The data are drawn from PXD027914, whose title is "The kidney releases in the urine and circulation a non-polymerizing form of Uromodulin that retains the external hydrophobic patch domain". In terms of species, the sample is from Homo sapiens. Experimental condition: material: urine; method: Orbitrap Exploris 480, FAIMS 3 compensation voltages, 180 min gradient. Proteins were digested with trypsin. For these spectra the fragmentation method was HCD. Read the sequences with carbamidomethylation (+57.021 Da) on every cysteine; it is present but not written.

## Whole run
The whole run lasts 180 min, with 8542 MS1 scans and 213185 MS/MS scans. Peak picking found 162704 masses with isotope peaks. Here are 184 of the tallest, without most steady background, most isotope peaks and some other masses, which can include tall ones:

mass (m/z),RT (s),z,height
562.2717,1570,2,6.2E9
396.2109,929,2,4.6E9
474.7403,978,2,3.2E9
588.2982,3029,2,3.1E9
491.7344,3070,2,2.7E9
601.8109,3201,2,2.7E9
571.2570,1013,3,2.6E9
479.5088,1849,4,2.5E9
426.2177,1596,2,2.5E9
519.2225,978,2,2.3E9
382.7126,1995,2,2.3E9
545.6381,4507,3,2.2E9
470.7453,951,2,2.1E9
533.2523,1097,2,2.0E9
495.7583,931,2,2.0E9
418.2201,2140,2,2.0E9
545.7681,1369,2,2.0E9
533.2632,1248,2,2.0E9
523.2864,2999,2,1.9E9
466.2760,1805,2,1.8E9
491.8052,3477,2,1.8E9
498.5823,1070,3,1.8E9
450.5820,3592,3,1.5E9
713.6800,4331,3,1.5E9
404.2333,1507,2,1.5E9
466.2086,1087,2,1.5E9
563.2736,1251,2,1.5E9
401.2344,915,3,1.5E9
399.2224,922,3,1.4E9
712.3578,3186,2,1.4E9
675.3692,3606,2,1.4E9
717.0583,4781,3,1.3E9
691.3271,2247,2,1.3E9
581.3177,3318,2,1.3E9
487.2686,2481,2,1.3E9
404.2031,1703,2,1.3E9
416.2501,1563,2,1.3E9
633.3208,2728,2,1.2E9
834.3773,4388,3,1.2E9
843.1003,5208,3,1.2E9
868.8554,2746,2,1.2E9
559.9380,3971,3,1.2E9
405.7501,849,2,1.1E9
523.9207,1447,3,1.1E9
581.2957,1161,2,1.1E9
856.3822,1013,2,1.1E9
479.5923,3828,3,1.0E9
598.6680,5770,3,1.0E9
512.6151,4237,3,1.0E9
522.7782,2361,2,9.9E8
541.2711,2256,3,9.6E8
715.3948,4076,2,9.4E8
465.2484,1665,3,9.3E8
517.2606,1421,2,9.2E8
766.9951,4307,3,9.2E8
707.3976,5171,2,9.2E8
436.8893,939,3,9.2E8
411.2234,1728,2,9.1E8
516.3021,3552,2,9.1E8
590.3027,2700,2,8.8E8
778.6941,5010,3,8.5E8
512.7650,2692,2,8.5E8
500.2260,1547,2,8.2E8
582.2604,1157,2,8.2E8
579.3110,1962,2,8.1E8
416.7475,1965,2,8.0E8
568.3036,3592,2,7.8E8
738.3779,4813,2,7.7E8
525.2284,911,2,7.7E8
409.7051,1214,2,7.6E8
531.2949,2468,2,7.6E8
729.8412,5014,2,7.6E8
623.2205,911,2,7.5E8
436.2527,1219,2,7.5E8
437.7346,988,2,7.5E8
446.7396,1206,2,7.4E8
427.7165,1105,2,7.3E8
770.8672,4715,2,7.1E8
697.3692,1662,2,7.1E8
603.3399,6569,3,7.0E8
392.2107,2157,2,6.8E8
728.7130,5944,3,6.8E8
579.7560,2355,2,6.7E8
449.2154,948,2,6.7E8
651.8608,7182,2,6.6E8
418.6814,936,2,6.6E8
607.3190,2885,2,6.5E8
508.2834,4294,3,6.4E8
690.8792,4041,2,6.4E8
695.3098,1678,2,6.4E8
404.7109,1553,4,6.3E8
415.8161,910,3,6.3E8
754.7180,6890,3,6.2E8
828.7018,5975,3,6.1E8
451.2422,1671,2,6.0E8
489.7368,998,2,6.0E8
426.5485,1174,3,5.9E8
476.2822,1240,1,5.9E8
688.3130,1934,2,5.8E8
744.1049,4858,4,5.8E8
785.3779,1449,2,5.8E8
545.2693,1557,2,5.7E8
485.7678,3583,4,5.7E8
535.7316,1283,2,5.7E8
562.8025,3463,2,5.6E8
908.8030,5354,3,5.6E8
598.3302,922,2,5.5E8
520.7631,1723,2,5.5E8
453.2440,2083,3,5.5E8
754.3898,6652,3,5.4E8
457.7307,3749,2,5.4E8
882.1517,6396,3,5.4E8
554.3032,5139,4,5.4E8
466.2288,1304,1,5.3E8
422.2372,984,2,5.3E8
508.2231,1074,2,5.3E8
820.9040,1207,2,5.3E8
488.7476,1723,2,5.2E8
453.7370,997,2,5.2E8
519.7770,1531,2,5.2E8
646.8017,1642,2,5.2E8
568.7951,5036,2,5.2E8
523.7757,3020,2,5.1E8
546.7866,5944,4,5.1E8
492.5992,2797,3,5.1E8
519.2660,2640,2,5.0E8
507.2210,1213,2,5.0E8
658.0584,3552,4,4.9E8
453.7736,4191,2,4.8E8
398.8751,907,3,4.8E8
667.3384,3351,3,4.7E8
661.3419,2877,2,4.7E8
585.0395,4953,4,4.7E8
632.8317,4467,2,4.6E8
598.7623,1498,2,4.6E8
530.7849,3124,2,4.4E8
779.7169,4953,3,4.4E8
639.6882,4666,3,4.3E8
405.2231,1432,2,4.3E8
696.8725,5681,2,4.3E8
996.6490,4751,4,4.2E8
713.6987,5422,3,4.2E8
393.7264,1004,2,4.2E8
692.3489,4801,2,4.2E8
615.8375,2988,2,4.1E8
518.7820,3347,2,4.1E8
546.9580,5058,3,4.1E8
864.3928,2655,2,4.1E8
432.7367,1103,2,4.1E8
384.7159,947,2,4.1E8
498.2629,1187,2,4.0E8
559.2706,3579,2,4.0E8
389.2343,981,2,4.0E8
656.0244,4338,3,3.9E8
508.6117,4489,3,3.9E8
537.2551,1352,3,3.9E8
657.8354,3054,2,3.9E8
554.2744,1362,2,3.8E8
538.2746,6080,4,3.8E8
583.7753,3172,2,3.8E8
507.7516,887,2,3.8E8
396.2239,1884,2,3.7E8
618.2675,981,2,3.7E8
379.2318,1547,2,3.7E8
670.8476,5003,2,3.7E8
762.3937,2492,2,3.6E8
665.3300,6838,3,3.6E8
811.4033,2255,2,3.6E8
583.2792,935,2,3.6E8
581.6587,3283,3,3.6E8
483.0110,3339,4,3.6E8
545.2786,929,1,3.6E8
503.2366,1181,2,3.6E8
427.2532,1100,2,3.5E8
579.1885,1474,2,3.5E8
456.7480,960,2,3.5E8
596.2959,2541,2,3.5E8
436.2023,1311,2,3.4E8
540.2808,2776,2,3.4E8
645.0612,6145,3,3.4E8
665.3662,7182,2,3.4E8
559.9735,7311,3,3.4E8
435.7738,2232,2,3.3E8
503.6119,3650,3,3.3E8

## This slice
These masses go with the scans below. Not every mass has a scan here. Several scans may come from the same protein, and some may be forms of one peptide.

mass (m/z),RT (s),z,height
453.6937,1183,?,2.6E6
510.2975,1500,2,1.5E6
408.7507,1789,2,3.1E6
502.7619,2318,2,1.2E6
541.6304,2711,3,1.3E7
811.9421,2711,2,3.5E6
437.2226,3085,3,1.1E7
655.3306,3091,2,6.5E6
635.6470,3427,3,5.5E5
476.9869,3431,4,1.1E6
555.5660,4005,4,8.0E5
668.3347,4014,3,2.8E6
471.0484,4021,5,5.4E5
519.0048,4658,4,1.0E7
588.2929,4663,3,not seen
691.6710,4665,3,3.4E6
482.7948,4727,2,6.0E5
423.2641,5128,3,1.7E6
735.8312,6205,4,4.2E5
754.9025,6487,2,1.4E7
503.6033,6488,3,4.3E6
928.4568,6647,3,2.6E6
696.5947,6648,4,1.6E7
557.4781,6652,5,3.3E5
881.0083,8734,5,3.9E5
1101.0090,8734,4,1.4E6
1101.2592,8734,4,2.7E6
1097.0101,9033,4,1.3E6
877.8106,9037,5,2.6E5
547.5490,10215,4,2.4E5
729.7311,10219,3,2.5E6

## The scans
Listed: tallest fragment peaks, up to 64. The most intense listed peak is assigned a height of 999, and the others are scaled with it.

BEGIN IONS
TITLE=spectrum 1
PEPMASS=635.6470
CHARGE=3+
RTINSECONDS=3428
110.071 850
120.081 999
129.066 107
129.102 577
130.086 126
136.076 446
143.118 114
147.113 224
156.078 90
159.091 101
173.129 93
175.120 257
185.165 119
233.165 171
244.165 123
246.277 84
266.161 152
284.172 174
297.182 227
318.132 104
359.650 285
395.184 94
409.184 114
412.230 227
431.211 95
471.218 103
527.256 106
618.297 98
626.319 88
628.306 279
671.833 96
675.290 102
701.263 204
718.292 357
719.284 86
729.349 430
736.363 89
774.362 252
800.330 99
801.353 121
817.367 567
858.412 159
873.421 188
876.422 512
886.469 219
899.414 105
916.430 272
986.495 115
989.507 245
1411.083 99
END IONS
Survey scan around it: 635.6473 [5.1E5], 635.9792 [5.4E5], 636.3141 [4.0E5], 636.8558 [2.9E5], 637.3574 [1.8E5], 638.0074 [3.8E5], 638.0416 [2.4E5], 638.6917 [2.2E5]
Ion assignments: 110.071 is H immonium; 120.081 is F immonium; 129.066 is int(GA); 129.102 is y1-H2O; 130.086 is y1-NH3; 147.113 is y1; 266.161 is y2-H2O; 284.172 is y2; 318.132 is b2; 359.650 is b6^2; 409.184 is b7^2; 412.230 is y4; 431.211 is b3; 527.256 is y5; 628.306 is y6; 718.292 is b6; 729.349 is y7; 817.367 is b7; 858.412 is y8-H2O; 876.422 is y8; 916.430 is b8; 989.507 is y9
Proposed peptides:
* (carb)-HHLGDDVVLFTTDGAHK (0.85)

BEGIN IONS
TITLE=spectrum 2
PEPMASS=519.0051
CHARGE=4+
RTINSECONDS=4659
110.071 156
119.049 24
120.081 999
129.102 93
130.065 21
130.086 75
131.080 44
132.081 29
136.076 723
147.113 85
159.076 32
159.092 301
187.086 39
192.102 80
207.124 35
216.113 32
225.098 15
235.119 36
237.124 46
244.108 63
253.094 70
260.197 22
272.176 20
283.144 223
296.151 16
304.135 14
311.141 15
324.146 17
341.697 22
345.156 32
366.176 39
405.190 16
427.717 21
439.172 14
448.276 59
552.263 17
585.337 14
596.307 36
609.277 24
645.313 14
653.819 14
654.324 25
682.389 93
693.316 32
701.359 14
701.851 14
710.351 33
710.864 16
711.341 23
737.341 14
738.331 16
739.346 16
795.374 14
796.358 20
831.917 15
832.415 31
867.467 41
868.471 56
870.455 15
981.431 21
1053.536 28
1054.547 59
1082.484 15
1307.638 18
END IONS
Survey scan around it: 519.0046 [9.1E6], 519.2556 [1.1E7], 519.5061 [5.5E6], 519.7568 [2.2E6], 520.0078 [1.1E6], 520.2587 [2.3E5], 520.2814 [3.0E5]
Ion assignments: 110.071 is H immonium; 120.081 is F immonium; 129.102 is y1-H2O; 130.086 is y1-NH3; 131.080 is int(TG-CO); 136.076 is Y immonium; 147.113 is y1; 159.076 is int(TG); 159.092 is W immonium; 207.124 is int(PH-CO); 216.113 is int(GW-CO); 225.098 is int(HS); 235.119 is int(PH); 244.108 is int(GW); 253.094 is int(DH); 260.197 is y2; 283.144 is a2; 296.151 is int(HW-CO); 311.141 is b2; 324.146 is int(HW); 341.697 is y6^2; 345.156 is int(TGW); 366.176 is int(LDH); 439.172 is int(DHW); 448.276 is y4; 585.337 is y5; 682.389 is y6; 867.467 is y8
Proposed peptides:
* FYTGWLDHWGQPHSTIK (0.98)

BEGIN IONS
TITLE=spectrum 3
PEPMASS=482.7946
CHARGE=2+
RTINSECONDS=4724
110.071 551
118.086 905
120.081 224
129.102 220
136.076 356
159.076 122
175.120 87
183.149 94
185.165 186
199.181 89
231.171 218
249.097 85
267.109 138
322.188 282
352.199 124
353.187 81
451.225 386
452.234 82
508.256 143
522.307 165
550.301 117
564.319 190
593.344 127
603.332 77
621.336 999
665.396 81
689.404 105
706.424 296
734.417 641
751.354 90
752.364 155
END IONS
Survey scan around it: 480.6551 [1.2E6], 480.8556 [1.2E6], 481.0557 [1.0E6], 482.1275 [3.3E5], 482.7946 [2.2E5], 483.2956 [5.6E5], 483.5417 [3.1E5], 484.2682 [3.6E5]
Ion assignments: 110.071 is H immonium; 118.086 is y1; 231.171 is y2; 249.097 is int(HE-H2O); 267.109 is int(HE); 322.188 is b3; 451.225 is b4; 564.319 is b5; 593.344 is a6; 603.332 is b6-H2O; 621.336 is b6; 706.424 is a7; 734.417 is b7
Proposed peptides:
* LAHELGLLV (0.99)

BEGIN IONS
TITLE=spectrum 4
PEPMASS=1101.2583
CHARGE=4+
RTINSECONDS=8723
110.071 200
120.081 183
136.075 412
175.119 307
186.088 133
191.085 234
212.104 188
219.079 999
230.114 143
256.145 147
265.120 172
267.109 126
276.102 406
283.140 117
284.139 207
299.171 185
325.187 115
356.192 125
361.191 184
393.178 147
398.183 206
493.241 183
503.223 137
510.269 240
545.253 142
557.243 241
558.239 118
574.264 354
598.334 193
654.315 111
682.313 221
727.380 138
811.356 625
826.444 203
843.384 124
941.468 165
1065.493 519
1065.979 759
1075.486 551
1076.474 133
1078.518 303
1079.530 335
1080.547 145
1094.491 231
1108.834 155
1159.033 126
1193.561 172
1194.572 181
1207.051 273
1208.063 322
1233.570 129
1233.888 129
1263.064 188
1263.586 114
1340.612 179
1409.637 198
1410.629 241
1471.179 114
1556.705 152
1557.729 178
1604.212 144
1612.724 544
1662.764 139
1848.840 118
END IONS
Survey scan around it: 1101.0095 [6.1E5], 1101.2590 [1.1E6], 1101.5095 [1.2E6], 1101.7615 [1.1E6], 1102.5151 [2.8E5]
Ion assignments: 110.071 is H immonium; 120.081 is F immonium; 136.075 is Y immonium; 175.119 is y1; 186.088 is int(NA); 191.085 is a2; 212.104 is b3-CH4SO; 219.079 is b2; 230.114 is int(QT); 256.145 is int(PW-CO); 265.120 is int(TY); 267.109 is int(HE); 276.102 is b3; 283.140 is int(PGQ); 284.139 is int(PW); 299.171 is int(LNA); 325.187 is b4-CH4SO; 356.192 is int(AGLN); 393.178 is int(QTY); 398.183 is int(PWN); 503.223 is b5; 510.269 is b6-CH4SO; 545.253 is int(PWNF); 557.243 is b6-NH3; 574.264 is b6; 598.334 is y4; 682.313 is int(PWNFH); 727.380 is y5; 811.356 is int(PWNFHE); 826.444 is y6; 941.468 is y7; 1065.493 is y17^2; 1078.518 is y8; 1079.530 is b10; 1193.561 is y9; 1194.572 is y9 iso1; 1207.051 is y19^2; 1263.064 is y20-NH3^2; 1409.637 is y11; 1410.629 is y11 iso1; 1556.705 is y12; 1557.729 is b14-H2O; 1848.840 is y29-H2O^2
Proposed peptides:
* M(ox)AGLNAIQTYVPWNFHEPWPGQYQFSEDHDVEYFLR isolated at M+1 (0.35)
* M(ox)AGLNAIQTYVPWNFHEPWPGQYQ(deam)FSEDHDVEYFLR (0.30)
* M(ox)AGLNAIQTYVPWN(deam)FHEPWPGQYQFSEDHDVEYFLR (0.20)

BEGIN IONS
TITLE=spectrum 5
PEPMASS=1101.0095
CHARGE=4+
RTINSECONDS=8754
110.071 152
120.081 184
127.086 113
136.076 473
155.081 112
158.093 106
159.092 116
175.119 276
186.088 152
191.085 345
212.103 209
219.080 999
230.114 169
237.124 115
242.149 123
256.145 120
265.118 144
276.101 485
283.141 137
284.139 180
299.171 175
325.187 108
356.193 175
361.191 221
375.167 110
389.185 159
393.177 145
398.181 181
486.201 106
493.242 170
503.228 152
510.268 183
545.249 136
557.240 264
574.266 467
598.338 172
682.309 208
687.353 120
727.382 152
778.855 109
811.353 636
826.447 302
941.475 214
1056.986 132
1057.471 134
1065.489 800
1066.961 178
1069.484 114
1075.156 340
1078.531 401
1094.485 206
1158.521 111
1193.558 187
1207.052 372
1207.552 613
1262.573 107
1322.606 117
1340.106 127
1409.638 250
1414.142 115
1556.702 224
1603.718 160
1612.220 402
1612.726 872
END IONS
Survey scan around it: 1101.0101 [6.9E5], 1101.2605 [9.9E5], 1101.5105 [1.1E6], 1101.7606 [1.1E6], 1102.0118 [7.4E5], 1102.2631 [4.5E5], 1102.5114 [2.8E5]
Ion assignments: 110.071 is H immonium; 120.081 is F immonium; 136.076 is Y immonium; 155.081 is b2-CH4SO; 158.093 is y1-NH3; 159.092 is W immonium; 175.119 is y1; 186.088 is int(NA); 191.085 is a2; 212.103 is b3-CH4SO; 219.080 is b2; 230.114 is int(QT); 237.124 is int(TY-CO); 242.149 is int(IQ); 256.145 is int(PW-CO); 265.118 is int(TY); 276.101 is b3; 283.141 is int(PGQ); 284.139 is int(PW); 299.171 is int(LNA); 325.187 is b4-CH4SO; 356.193 is int(AGLN); 361.191 is a4; 375.167 is int(QTY-H2O); 389.185 is b4; 393.177 is int(QTY); 398.181 is int(PWN); 486.201 is b5-NH3; 503.228 is b5; 510.268 is b6-CH4SO; 545.249 is int(PWNF); 557.240 is b6-NH3; 574.266 is b6; 598.338 is y4; 682.309 is int(PWNFH); 687.353 is b7; 727.382 is y5; 778.855 is y12^2; 811.353 is int(PWNFHE); 826.447 is y6; 941.475 is y7; 1065.489 is y17^2; 1075.156 is y25^3; 1078.531 is y8; 1158.521 is y18^2; 1193.558 is y9; 1207.052 is y19^2; 1207.552 is y19^2 iso1; 1262.573 is y20-H2O^2; 1322.606 is y10; 1340.106 is y21^2; 1409.638 is y11; 1556.702 is y12; 1603.718 is y25-NH3^2; 1612.220 is y25^2; 1612.726 is y25^2 iso1
Proposed peptides:
* M(ox)AGLNAIQTYVPWNFHEPWPGQYQFSEDHDVEYFLR (0.99)

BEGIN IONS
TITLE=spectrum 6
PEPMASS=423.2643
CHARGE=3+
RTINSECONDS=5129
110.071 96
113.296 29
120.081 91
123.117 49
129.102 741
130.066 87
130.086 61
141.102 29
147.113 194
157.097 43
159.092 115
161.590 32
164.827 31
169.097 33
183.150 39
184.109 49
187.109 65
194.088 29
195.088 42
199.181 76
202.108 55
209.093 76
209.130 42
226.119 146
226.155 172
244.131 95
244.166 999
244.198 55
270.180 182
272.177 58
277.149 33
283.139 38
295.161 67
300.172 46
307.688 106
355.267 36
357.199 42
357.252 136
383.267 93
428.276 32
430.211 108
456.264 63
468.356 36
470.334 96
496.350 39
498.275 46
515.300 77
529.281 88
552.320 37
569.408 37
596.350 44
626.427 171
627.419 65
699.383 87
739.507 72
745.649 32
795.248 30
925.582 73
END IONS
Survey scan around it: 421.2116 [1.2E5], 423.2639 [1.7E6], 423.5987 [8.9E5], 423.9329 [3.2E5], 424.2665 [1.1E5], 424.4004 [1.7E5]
Ion assignments: 129.102 is y1-H2O; 130.086 is y1-NH3; 147.113 is y1; 159.092 is W immonium; 187.109 is a2; 226.155 is y2-H2O; 244.166 is y2; 270.180 is int(LGV); 357.252 is y3; 383.267 is int(LGVL); 430.211 is int(DKW); 456.264 is b8^2; 470.334 is y4; 529.281 is b4; 569.408 is y5; 626.427 is y6; 699.383 is b6; 739.507 is y7; 925.582 is y8
Proposed peptides:
* VDKWLGVLLPK (0.99)

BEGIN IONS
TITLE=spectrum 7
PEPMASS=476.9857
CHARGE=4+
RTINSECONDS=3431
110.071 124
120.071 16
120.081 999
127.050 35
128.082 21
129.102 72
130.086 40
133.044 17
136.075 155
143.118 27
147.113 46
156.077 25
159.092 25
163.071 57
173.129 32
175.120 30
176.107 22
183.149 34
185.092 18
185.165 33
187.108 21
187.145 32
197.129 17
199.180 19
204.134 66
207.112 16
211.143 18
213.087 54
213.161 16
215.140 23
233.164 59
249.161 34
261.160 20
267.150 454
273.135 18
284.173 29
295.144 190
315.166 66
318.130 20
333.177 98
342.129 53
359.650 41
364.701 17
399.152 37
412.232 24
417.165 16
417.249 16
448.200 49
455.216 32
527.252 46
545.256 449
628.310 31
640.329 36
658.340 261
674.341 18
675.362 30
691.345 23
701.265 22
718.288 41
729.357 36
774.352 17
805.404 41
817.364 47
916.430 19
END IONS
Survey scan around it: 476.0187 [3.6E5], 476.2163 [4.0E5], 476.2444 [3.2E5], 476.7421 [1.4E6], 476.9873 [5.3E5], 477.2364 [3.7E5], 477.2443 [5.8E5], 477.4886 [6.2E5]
The same neutral mass as scan 1, in a different charge state and at about the same time. Shared peaks include that scan's b7, b8, y1, y2, y4, y5, y6 and y7.
Ion assignments: 110.071 is H immonium; 120.081 is F immonium; 129.102 is y1-H2O; 130.086 is y1-NH3; 147.113 is y1; 185.165 is int(VL-CO); 213.161 is int(VL); 233.164 is int(LF-CO); 261.160 is int(LF); 267.150 is y2-NH3; 284.173 is y2; 318.130 is b2; 359.650 is b6^2; 412.232 is y4; 527.252 is y5; 628.310 is y6; 718.288 is b6; 729.357 is y7; 817.364 is b7; 916.430 is b8
Proposed peptides:
* (carb)-HHLGDDVVLFTTDGAHK (0.85)

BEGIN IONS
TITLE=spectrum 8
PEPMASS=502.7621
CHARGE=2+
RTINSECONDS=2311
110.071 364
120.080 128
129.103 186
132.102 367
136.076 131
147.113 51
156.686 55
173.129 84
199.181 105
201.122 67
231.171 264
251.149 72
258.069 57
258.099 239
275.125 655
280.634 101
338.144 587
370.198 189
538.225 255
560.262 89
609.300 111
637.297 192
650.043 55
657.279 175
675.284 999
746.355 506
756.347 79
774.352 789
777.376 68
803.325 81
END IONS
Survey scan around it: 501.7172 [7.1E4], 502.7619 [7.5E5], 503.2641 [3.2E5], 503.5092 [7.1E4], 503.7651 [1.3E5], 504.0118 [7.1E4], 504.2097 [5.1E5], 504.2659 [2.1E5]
Ion assignments: 110.071 is H immonium; 132.102 is y1; 231.171 is y2; 251.149 is int(HL); 275.125 is b2; 280.634 is b5^2; 338.144 is b6^2; 370.198 is b3-H2O; 560.262 is b5; 657.279 is b6-H2O; 675.284 is b6; 746.355 is a7; 756.347 is b7-H2O; 774.352 is b7
Proposed peptides:
* HHLGDDVVL (0.99)

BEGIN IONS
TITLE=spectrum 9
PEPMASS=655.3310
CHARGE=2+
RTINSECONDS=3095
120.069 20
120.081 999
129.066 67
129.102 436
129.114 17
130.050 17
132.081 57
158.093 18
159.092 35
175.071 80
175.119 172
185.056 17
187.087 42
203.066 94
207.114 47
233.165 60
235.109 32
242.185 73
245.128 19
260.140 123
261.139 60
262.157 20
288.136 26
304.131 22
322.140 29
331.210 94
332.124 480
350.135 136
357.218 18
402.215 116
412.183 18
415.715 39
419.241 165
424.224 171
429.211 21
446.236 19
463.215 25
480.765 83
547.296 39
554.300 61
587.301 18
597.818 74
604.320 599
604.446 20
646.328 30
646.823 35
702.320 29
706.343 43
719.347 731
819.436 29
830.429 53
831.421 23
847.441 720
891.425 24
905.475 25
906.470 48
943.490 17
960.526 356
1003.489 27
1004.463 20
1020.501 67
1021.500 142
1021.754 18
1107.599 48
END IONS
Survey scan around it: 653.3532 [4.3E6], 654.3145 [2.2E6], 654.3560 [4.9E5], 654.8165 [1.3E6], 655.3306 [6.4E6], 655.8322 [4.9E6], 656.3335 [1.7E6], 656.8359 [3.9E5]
Ion assignments: 120.081 is F immonium; 129.114 is R immonium; 158.093 is y1-NH3; 175.071 is a2; 175.119 is y1; 185.056 is b2-H2O; 203.066 is b2; 207.114 is int(SF-CO); 235.109 is int(SF); 242.185 is int(LK); 245.128 is int(PF); 322.140 is a3; 332.124 is b3-H2O; 350.135 is b3; 402.215 is y3-NH3; 415.715 is y7-NH3^2; 419.241 is y3; 424.224 is y7^2; 429.211 is int(KDGQ); 463.215 is b4; 480.765 is y8^2; 547.296 is y4; 554.300 is y9^2; 597.818 is y10^2; 604.320 is y5; 646.328 is precursor-H2O^2; 646.823 is precursor-NH3^2; 702.320 is y6-NH3; 706.343 is b6; 719.347 is y6; 847.441 is y7; 891.425 is b8; 960.526 is y8; 1107.599 is y9
Proposed peptides:
* DSFLKDGQPFR (0.99)

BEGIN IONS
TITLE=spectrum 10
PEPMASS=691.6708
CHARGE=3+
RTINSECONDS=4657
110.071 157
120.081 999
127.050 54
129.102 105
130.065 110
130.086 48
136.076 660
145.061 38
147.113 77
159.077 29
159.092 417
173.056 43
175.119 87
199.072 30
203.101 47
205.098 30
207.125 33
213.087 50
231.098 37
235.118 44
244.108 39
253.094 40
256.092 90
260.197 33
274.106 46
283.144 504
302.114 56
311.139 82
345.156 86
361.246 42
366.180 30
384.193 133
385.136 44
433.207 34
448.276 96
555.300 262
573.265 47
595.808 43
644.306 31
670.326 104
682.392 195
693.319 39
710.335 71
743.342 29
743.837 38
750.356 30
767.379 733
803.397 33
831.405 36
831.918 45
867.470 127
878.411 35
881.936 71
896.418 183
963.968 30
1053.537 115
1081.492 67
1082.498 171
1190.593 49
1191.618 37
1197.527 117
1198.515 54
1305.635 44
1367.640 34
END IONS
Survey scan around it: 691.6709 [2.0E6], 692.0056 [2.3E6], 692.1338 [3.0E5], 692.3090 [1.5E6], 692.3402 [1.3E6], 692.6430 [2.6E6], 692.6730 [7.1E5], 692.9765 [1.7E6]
Same neutral mass as scan 2, in a different charge state and at about the same time. Recurring here: scan 2's b2, y1, y2, y4, y6 and y8.
Ion assignments: 110.071 is H immonium; 120.081 is F immonium; 129.102 is y1-H2O; 130.086 is y1-NH3; 136.076 is Y immonium; 147.113 is y1; 159.077 is int(TG); 159.092 is W immonium; 207.125 is int(PH-CO); 235.118 is int(PH); 244.108 is int(GW); 253.094 is int(DH); 260.197 is y2; 283.144 is a2; 311.139 is b2; 345.156 is int(TGW); 361.246 is y3; 366.180 is int(LDH); 384.193 is a3; 448.276 is y4; 595.808 is y10^2; 682.392 is y6; 750.356 is b6-H2O; 831.405 is y14^2; 867.470 is y8; 881.936 is y15^2; 1053.537 is y9; 1305.635 is y11
Proposed peptides:
* FYTGWLDHWGQPHSTIK (0.99)

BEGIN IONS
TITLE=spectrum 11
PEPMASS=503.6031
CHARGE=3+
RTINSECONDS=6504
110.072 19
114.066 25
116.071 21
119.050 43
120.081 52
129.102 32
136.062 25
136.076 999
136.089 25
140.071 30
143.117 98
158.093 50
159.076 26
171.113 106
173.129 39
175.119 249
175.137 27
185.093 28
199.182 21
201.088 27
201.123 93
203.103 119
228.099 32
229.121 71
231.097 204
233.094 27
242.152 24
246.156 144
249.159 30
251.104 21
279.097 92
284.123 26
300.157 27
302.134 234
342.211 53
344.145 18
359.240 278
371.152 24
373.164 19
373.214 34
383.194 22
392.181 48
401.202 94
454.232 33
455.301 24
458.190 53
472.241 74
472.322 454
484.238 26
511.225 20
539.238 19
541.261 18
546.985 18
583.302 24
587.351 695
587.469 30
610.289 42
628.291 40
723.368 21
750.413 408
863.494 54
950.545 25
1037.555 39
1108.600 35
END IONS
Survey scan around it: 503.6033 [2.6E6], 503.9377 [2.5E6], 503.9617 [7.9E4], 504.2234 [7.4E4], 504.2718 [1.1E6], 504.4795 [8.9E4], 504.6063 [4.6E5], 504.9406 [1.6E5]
Ion assignments: 136.076 is Y immonium; 143.117 is int(AV-CO); 158.093 is y1-NH3; 159.076 is int(AS); 171.113 is int(AV); 173.129 is int(SL-CO); 175.119 is y1; 201.088 is int(EA); 201.123 is int(SL); 203.103 is a2; 231.097 is b2; 242.152 is int(AVA); 246.156 is y2; 251.104 is int(YD-CO); 279.097 is int(YD); 284.123 is b3-H2O; 300.157 is int(EAV); 302.134 is b3; 342.211 is y3-NH3; 359.240 is y3; 383.194 is b4-H2O; 392.181 is int(LYD); 401.202 is b4; 454.232 is b5-H2O; 455.301 is y4-NH3; 472.241 is b5; 472.322 is y4; 541.261 is b6-H2O; 587.351 is y5; 628.291 is b7-H2O; 750.413 is y6; 863.494 is y7; 1037.555 is y9; 1108.600 is y10
Proposed peptides:
* TEAVASSLYDILAR (0.99)

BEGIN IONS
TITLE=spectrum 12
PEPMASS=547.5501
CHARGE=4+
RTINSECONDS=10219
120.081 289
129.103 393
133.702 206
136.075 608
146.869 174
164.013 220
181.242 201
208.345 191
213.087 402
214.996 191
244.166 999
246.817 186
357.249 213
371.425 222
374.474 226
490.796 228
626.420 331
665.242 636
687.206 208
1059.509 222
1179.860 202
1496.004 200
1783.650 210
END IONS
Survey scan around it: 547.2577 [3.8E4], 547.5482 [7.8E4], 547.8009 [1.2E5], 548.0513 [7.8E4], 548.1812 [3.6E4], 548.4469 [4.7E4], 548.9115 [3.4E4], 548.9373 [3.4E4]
Compared with scan 6, the neutral mass is about 919.40 Da heavier. Shared peaks include scan 6's y2, y3 and y6.
Ion assignments: 129.103 is y1-H2O; 136.075 is Y immonium; 213.087 is int(DP); 244.166 is y2; 357.249 is y3; 626.420 is y6; 665.242 is b6
Proposed peptides:
* SSDPDYLAAVDKWLGVLLPK (0.60)

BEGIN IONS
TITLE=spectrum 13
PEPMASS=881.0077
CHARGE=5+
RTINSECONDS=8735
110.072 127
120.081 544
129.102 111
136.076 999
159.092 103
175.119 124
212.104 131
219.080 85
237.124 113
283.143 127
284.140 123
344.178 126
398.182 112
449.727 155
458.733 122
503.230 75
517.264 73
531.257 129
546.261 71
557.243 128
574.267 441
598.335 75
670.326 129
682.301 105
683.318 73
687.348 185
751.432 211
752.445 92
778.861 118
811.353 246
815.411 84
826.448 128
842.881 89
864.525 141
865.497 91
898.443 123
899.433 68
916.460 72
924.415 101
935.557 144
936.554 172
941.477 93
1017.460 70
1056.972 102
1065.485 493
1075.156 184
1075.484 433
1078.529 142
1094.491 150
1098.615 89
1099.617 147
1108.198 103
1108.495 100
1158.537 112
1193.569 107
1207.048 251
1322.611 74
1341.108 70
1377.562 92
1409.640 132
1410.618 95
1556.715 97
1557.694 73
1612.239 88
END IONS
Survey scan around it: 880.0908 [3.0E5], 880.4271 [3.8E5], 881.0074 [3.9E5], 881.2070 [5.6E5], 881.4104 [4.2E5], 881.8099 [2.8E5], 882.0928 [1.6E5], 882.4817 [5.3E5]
The same neutral mass as scan 5, in a different charge state and at about the same time. The peaks in common include scan 5's y11, y12, y12^2, y17^2, y18^2, y19^2, y25^2 and y25^3.
Ion assignments: 110.072 is H immonium; 120.081 is F immonium; 136.076 is Y immonium; 159.092 is W immonium; 175.119 is y1; 212.104 is b3-CH4SO; 219.080 is b2; 283.143 is int(PGQ); 284.140 is int(PW); 398.182 is int(PWN); 503.230 is b5; 531.257 is y8-NH3^2; 557.243 is b6-NH3; 574.267 is b6; 598.335 is y4; 670.326 is b7-NH3; 687.348 is b7; 778.861 is y12^2; 811.353 is int(PWNFHE); 815.411 is b8; 826.448 is y6; 842.881 is y13^2; 898.443 is b9-H2O; 899.433 is b9-NH3; 916.460 is b9; 924.415 is y14^2; 941.477 is y7; 1056.972 is y17-NH3^2; 1065.485 is y17^2; 1075.156 is y25^3; 1075.484 is y25^3 iso1; 1078.529 is y8; 1158.537 is y18^2; 1193.569 is y9; 1207.048 is y19^2; 1322.611 is y10; 1409.640 is y11; 1556.715 is y12; 1612.239 is y25^2
Proposed peptides:
* M(ox)AGLNAIQTYVPWNFHEPWPGQYQFSEDHDVEYFLR (0.99)

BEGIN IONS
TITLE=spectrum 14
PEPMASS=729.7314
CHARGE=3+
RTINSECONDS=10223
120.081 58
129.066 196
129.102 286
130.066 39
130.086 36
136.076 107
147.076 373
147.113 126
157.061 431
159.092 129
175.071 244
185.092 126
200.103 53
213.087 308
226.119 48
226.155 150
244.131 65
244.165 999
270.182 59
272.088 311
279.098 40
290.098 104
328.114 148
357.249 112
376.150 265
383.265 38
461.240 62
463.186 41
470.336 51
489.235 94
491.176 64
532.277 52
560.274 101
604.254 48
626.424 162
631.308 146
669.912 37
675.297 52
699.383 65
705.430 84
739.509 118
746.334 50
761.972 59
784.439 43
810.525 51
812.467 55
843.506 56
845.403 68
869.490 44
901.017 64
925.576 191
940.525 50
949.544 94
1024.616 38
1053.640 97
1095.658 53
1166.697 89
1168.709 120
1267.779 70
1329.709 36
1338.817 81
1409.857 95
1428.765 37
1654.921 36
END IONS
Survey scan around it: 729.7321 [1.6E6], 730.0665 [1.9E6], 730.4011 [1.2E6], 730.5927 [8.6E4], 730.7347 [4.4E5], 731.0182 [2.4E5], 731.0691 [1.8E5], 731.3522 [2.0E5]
Against scan 6, the neutral mass is about 919.40 Da heavier. The peaks in common include scan 6's y1, y2, y3, y4, y6 and y7.
Ion assignments: 129.102 is y1-H2O; 130.086 is y1-NH3; 136.076 is Y immonium; 147.076 is a2; 147.113 is y1; 157.061 is b2-H2O; 159.092 is W immonium; 175.071 is b2; 185.092 is int(DP-CO); 213.087 is int(DP); 226.155 is y2-H2O; 244.131 is int(DK); 244.165 is y2; 270.182 is int(LGV); 272.088 is b3-H2O; 279.098 is int(DY); 290.098 is b3; 328.114 is int(DPD); 357.249 is y3; 376.150 is int(PDY); 383.265 is int(LGVL); 470.336 is y4; 489.235 is int(PDYL); 491.176 is int(DPDY); 560.274 is int(PDYLA); 626.424 is y6; 631.308 is int(PDYLAA); 669.912 is y12^2; 705.430 is y13^2; 739.509 is y7; 761.972 is y14^2; 843.506 is y15^2; 901.017 is y16^2; 949.544 is y17^2; 1168.709 is y10; 1267.779 is y11; 1338.817 is y12; 1409.857 is y13
Proposed peptides:
* SSDPDYLAAVDKWLGVLLPK (0.99)

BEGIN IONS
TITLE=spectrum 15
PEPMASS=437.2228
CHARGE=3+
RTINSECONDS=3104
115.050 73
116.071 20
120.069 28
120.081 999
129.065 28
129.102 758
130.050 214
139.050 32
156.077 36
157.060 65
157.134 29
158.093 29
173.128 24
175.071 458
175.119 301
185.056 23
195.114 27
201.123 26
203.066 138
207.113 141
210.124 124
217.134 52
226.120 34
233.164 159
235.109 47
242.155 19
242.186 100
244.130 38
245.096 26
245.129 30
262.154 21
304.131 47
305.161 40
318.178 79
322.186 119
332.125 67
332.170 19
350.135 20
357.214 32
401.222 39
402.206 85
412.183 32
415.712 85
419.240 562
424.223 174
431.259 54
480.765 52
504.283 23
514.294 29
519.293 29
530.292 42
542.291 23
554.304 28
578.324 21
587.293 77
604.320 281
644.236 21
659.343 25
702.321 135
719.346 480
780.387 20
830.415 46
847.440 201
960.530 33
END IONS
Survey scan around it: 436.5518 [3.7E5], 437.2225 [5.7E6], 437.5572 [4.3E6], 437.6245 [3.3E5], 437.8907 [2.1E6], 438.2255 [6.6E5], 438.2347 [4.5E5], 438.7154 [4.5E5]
Same neutral mass as scan 9, at another charge and at about the same time. Shared peaks include scan 9's y3, y5, y6, y7, y7^2, y8, y8^2 and y9^2.
Ion assignments: 120.081 is F immonium; 158.093 is y1-NH3; 175.071 is a2; 175.119 is y1; 185.056 is b2-H2O; 203.066 is b2; 207.113 is int(SF-CO); 210.124 is y3^2; 217.134 is int(PF-CO); 226.120 is int(QP); 235.109 is int(SF); 242.186 is int(LK); 244.130 is int(KD); 245.129 is int(PF); 305.161 is y2-NH3; 322.186 is y2; 332.125 is b3-H2O; 350.135 is b3; 357.214 is int(LKD); 415.712 is y7-NH3^2; 419.240 is y3; 424.223 is y7^2; 480.765 is y8^2; 504.283 is int(FLKD); 554.304 is y9^2; 587.293 is y5-NH3; 604.320 is y5; 702.321 is y6-NH3; 719.346 is y6; 830.415 is y7-NH3; 847.440 is y7; 960.530 is y8
Proposed peptides:
* DSFLKDGQPFR (0.99)

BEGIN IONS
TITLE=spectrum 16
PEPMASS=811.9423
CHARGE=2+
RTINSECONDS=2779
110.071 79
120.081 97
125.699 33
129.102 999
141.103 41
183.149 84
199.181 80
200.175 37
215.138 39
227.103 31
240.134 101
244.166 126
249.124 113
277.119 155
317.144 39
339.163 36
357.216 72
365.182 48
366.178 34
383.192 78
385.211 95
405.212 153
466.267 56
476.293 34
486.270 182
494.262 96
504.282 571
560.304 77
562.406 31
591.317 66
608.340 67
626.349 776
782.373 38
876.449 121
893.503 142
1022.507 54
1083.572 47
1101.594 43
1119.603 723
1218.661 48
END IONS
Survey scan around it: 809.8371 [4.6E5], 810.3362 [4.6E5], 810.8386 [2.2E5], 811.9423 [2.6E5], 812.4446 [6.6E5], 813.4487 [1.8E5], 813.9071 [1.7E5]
Ion assignments: 120.081 is F immonium; 129.102 is y1-H2O; 227.103 is int(PE); 244.166 is y2; 249.124 is a2; 277.119 is b2; 383.192 is int(VPEG); 405.212 is b3; 486.270 is b4-H2O; 494.262 is int(PEGPI); 504.282 is b4; 560.304 is y11^2; 591.317 is int(PEGPIP); 608.340 is y6-H2O; 626.349 is y6; 893.503 is y9; 1101.594 is y11-H2O; 1119.603 is y11; 1218.661 is y12
Proposed peptides:
* FEKVPEGPIPPSTPK (0.90)

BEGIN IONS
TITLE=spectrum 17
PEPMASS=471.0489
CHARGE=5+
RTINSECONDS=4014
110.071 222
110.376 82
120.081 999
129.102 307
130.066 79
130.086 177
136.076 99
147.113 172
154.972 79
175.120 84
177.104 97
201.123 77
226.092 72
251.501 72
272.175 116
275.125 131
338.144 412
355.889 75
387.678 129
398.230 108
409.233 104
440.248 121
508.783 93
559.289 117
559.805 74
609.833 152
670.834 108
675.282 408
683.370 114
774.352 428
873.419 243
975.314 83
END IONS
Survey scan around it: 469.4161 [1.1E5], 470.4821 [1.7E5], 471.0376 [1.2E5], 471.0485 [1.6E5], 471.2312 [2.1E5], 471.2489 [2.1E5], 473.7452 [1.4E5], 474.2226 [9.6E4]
Compared with scan 8, the neutral mass is about 1346.70 Da heavier. Shared peaks include that scan's b2, b6, b6^2 and b7.
Ion assignments: 110.071 is H immonium; 120.081 is F immonium; 129.102 is y1-H2O; 130.086 is y1-NH3; 147.113 is y1; 275.125 is b2; 338.144 is b6^2; 387.678 is b7^2; 508.783 is y9^2; 609.833 is y11^2; 675.282 is b6; 683.370 is y12^2; 774.352 is b7; 873.419 is b8
Proposed peptides:
* HHLGDDVVLFTTDGAHKTFLK (0.90)

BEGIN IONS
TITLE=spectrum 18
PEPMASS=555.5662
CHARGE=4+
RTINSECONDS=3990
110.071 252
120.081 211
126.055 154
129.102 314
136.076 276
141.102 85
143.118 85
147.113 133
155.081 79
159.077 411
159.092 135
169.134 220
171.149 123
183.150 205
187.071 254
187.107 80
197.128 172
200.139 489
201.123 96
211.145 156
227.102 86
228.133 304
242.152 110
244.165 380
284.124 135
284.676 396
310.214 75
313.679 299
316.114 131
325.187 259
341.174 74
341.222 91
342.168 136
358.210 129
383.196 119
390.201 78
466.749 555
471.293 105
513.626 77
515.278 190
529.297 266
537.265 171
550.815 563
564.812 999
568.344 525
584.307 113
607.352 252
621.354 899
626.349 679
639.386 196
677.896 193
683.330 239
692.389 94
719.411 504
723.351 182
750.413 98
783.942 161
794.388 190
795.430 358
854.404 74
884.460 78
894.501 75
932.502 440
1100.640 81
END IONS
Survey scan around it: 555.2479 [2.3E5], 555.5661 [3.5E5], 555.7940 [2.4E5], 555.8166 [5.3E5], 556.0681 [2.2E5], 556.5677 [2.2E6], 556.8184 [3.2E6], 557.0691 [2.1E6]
Compared with scan 16, the neutral mass is about 596.37 Da heavier. Recurring here: that scan's y2 and y6. Shifted by that mass: scan 16's b4 to 1100.640 (b9 here).
Ion assignments: 120.081 is F immonium; 129.102 is y1-H2O; 147.113 is y1; 200.139 is a2; 228.133 is b2; 244.165 is y2; 284.124 is int(PEG); 313.679 is y6^2; 341.222 is b3; 529.297 is y5; 626.349 is y6; 692.389 is b12^2; 894.501 is b16^2; 1100.640 is b9
Proposed peptides:
* NIIQKFEKVPEGPIPPSTPK (0.90)

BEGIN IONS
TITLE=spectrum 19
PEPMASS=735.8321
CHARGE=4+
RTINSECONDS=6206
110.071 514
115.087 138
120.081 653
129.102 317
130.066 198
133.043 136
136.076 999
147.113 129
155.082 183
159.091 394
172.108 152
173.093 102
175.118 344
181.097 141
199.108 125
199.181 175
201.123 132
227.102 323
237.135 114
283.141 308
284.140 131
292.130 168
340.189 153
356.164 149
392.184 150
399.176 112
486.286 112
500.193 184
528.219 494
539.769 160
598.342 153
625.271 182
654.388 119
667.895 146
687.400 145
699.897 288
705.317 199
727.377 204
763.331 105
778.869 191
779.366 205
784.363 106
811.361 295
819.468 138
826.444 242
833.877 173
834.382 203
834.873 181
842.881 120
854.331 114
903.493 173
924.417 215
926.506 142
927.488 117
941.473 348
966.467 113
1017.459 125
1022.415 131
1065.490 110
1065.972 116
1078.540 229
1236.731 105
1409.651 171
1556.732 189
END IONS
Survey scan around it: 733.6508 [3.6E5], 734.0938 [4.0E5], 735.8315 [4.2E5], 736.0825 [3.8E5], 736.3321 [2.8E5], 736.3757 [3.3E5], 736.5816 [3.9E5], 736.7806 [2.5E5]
Relative to scan 13, this peptide measures about 1460.70 Da lighter. The peaks in common include scan 13's y7, y8, y11, y12, y12^2, y13^2, y14^2 and y17^2.
Ion assignments: 110.071 is H immonium; 120.081 is F immonium; 136.076 is Y immonium; 155.082 is int(PG); 159.091 is W immonium; 175.118 is y1; 199.108 is int(EP-CO); 227.102 is int(EP); 283.141 is int(PGQ); 284.140 is int(PW); 292.130 is int(QY); 392.184 is int(VEY); 399.176 is b3; 528.219 is b4; 539.769 is y8^2; 598.342 is y4; 625.271 is b5; 705.317 is y11^2; 727.377 is y5; 778.869 is y12^2; 779.366 is y12^2 iso1; 811.361 is b6; 826.444 is y6; 833.877 is y13-H2O^2; 834.382 is y13-NH3^2; 842.881 is y13^2; 924.417 is y14^2; 941.473 is y7; 1065.490 is y17^2; 1078.540 is y8; 1409.651 is y11; 1556.732 is y12
Proposed peptides:
* NFHEPWPGQYQFSEDHDVEYFLR (0.99)

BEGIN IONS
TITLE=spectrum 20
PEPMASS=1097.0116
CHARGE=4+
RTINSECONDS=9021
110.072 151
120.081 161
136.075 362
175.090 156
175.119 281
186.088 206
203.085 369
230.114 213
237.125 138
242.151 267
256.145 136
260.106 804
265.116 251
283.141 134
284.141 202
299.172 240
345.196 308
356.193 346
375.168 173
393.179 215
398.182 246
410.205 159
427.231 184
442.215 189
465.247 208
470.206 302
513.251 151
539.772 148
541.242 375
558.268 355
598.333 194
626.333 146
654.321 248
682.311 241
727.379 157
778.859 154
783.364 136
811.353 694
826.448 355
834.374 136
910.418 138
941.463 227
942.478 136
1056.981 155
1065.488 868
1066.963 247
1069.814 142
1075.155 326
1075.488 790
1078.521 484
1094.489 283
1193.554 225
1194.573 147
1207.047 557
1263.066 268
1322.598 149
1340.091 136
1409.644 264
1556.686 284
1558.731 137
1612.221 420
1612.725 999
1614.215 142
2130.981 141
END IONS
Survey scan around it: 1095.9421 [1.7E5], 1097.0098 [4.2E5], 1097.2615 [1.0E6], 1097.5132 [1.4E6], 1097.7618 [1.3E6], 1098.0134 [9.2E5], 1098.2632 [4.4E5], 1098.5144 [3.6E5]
Against scan 13, the neutral mass is about 15.98 Da lighter. Shared peaks include that scan's y10, y11, y12, y12^2, y17^2, y19^2, y25^2 and y25^3. Moved by the same mass: that scan's b6 to 558.268.
Ion assignments: 110.072 is H immonium; 120.081 is F immonium; 136.075 is Y immonium; 175.090 is a2; 175.119 is y1; 186.088 is int(NA); 203.085 is b2; 230.114 is int(QT); 237.125 is int(TY-CO); 242.151 is int(IQ); 256.145 is int(PW-CO); 260.106 is b3; 265.116 is int(TY); 283.141 is int(PGQ); 284.141 is int(PW); 299.172 is int(LNA); 356.193 is int(AGLN); 375.168 is int(QTY-H2O); 393.179 is int(QTY); 398.182 is int(PWN); 427.231 is int(NAIQ); 470.206 is b5-NH3; 539.772 is y8^2; 541.242 is b6-NH3; 558.268 is b6; 598.333 is y4; 654.321 is b7-NH3; 682.311 is int(PWNFH); 727.379 is y5; 778.859 is y12^2; 811.353 is int(PWNFHE); 826.448 is y6; 834.374 is y13-NH3^2; 941.463 is y7; 1056.981 is y17-NH3^2; 1065.488 is y17^2; 1075.155 is y25^3; 1075.488 is y25^3 iso1; 1078.521 is y8; 1193.554 is y9; 1207.047 is y19^2; 1263.066 is y20-NH3^2; 1322.598 is y10; 1340.091 is y21^2; 1409.644 is y11; 1556.686 is y12; 1612.221 is y25^2; 1612.725 is y25^2 iso1
Proposed peptides:
* MAGLNAIQTYVPWNFHEPWPGQYQFSEDHDVEYFLR (0.90)

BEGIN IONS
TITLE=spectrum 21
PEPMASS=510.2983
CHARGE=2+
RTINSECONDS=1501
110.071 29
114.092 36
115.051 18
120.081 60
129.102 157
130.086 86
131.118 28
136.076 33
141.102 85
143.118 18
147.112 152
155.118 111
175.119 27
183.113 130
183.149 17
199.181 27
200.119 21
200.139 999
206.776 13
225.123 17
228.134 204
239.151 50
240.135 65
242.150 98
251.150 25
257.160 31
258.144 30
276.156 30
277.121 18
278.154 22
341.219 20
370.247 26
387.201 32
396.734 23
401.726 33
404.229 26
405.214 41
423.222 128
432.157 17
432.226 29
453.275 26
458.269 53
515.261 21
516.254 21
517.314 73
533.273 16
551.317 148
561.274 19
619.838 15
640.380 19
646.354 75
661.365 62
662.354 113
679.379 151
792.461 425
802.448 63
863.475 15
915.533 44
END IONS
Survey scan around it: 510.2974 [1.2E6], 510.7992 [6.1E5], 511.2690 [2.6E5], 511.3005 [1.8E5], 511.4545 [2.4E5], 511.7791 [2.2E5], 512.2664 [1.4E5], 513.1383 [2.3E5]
Compared with scan 18, this peptide measures about 1199.65 Da lighter. The peaks in common include that scan's b2, b3 and y1.
Ion assignments: 120.081 is F immonium; 129.102 is y1-H2O; 130.086 is y1-NH3; 147.112 is y1; 200.139 is a2; 228.134 is b2; 242.150 is int(IQ); 257.160 is int(QK); 258.144 is y2-H2O; 276.156 is y2; 341.219 is b3; 370.247 is int(IQK); 396.734 is y6^2; 404.229 is int(QKF); 405.214 is y3-H2O; 423.222 is y3; 453.275 is y7^2; 517.314 is int(IQKF); 533.273 is int(QKFE); 551.317 is y4; 661.365 is y5-H2O; 662.354 is y5-NH3; 679.379 is y5; 792.461 is y6
Proposed peptides:
* NIIQKFEK (0.99)

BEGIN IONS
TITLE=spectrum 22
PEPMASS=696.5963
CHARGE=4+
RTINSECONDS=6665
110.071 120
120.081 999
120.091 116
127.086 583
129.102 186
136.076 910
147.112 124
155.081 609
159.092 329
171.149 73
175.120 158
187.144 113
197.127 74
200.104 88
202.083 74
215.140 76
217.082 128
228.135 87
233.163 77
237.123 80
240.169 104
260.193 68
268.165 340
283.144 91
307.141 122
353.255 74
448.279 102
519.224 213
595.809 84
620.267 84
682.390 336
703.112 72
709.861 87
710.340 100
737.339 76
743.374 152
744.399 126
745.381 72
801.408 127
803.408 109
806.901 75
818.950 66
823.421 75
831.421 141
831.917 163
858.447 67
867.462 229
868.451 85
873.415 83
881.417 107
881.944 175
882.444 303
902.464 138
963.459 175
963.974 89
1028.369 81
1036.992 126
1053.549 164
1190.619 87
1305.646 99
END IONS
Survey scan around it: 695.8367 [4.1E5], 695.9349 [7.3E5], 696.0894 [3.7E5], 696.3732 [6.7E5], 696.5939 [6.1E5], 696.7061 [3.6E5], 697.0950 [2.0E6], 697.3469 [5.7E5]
Relative to scan 2, this peptide measures about 710.36 Da heavier. Shared peaks include scan 2's y1, y2, y4, y6 and y8.
Ion assignments: 110.071 is H immonium; 120.081 is F immonium; 127.086 is a2; 129.102 is y1-H2O; 136.076 is Y immonium; 147.112 is y1; 155.081 is b2; 159.092 is W immonium; 187.144 is int(TI-CO); 197.127 is int(TI-H2O); 202.083 is int(NS); 215.140 is int(TI); 217.082 is int(SE); 228.135 is y6^3; 240.169 is a3; 260.193 is y2; 268.165 is b3; 448.279 is y4; 595.809 is y10^2; 682.390 is y6; 709.861 is y12^2; 831.421 is y14^2; 831.917 is y14^2 iso1; 858.447 is b8; 867.462 is y8; 873.415 is y15-NH3^2; 881.944 is y15^2; 882.444 is y15^2 iso1; 963.459 is y16^2; 1036.992 is y17^2; 1053.549 is y9; 1190.619 is y10; 1305.646 is y11
Proposed peptides:
* GPLINSEFYTGWLDHWGQPHSTIK (0.99)

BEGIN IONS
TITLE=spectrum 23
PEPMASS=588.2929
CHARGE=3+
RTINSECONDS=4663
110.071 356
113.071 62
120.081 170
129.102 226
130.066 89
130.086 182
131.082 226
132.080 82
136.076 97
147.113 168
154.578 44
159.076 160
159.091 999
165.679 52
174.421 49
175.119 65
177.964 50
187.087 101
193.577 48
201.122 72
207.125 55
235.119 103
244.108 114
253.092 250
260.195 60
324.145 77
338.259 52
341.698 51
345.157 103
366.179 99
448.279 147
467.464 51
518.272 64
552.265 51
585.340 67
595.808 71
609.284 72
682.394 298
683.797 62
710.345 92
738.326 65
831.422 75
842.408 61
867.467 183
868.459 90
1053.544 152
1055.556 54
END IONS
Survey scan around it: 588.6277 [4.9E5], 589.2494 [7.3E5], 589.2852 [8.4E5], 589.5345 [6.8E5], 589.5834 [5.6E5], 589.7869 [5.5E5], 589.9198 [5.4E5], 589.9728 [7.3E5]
Against scan 10, the neutral mass is about 310.13 Da lighter. Recurring here: that scan's y1, y2, y4, y6, y8, y9, y10^2 and y14^2.
Ion assignments: 110.071 is H immonium; 129.102 is y1-H2O; 130.086 is y1-NH3; 131.082 is a2; 147.113 is y1; 159.076 is b2; 159.091 is W immonium; 207.125 is int(PH-CO); 235.119 is int(PH); 244.108 is int(GW); 253.092 is int(DH); 260.195 is y2; 324.145 is int(HW); 341.698 is y6^2; 345.157 is b3; 366.179 is int(LDH); 448.279 is y4; 518.272 is y9-H2O^2; 585.340 is y5; 595.808 is y10^2; 682.394 is y6; 831.422 is y14^2; 867.467 is y8; 1053.544 is y9
Proposed peptides:
* TGWLDHWGQPHSTIK (0.99)

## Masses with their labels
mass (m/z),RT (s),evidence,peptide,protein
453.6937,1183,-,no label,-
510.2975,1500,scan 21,NIIQKFEK,GLB1
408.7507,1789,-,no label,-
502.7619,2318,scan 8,HHLGDDVVL,GLB1
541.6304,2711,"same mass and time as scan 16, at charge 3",FEKVPEGPIPPSTPK,GLB1
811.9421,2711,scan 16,FEKVPEGPIPPSTPK,GLB1
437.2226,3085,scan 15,DSFLKDGQPFR,GLB1
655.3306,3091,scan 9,DSFLKDGQPFR,GLB1
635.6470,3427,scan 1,(carb)-HHLGDDVVLFTTDGAHK,GLB1
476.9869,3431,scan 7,(carb)-HHLGDDVVLFTTDGAHK,GLB1
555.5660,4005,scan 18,NIIQKFEKVPEGPIPPSTPK,GLB1
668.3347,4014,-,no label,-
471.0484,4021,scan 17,HHLGDDVVLFTTDGAHKTFLK,GLB1
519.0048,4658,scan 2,FYTGWLDHWGQPHSTIK,GLB1
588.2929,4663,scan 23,TGWLDHWGQPHSTIK,GLB1
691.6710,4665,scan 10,FYTGWLDHWGQPHSTIK,GLB1
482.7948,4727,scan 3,LAHELGLLV,GLB1
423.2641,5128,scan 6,VDKWLGVLLPK,GLB1
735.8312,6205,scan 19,NFHEPWPGQYQFSEDHDVEYFLR,GLB1
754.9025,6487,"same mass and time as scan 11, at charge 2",TEAVASSLYDILAR,GLB1
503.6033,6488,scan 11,TEAVASSLYDILAR,GLB1
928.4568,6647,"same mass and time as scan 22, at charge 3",GPLINSEFYTGWLDHWGQPHSTIK,GLB1
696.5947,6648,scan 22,GPLINSEFYTGWLDHWGQPHSTIK,GLB1
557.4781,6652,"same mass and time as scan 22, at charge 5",GPLINSEFYTGWLDHWGQPHSTIK,GLB1
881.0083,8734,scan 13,M(ox)AGLNAIQTYVPWNFHEPWPGQYQFSEDHDVEYFLR,GLB1
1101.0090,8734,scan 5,M(ox)AGLNAIQTYVPWNFHEPWPGQYQFSEDHDVEYFLR,GLB1
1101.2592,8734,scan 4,M(ox)AGLNAIQTYVPWNFHEPWPGQYQFSEDHDVEYFLR isolated at M+1 (modification uncertain),GLB1
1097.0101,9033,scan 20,MAGLNAIQTYVPWNFHEPWPGQYQFSEDHDVEYFLR,GLB1
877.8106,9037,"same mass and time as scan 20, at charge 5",MAGLNAIQTYVPWNFHEPWPGQYQFSEDHDVEYFLR,GLB1
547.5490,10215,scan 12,SSDPDYLAAVDKWLGVLLPK (uncertain),"GLB1, if the peptide is right"
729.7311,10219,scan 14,SSDPDYLAAVDKWLGVLLPK,GLB1

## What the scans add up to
- Scans 1, 2, 3, 4, 5, 6, 7, 8, 9, 10, 11, 13, 14, 15, 16, 17, 18, 19, 20, 21, 22 and 23: 16 peptides of Beta-galactosidase (GLB1, P16278). These scans cover residues 39-49, 74-118, 149-168, 209-229, 262-299 and 352-371 of its 677 residues. Scan 12 may belong here too.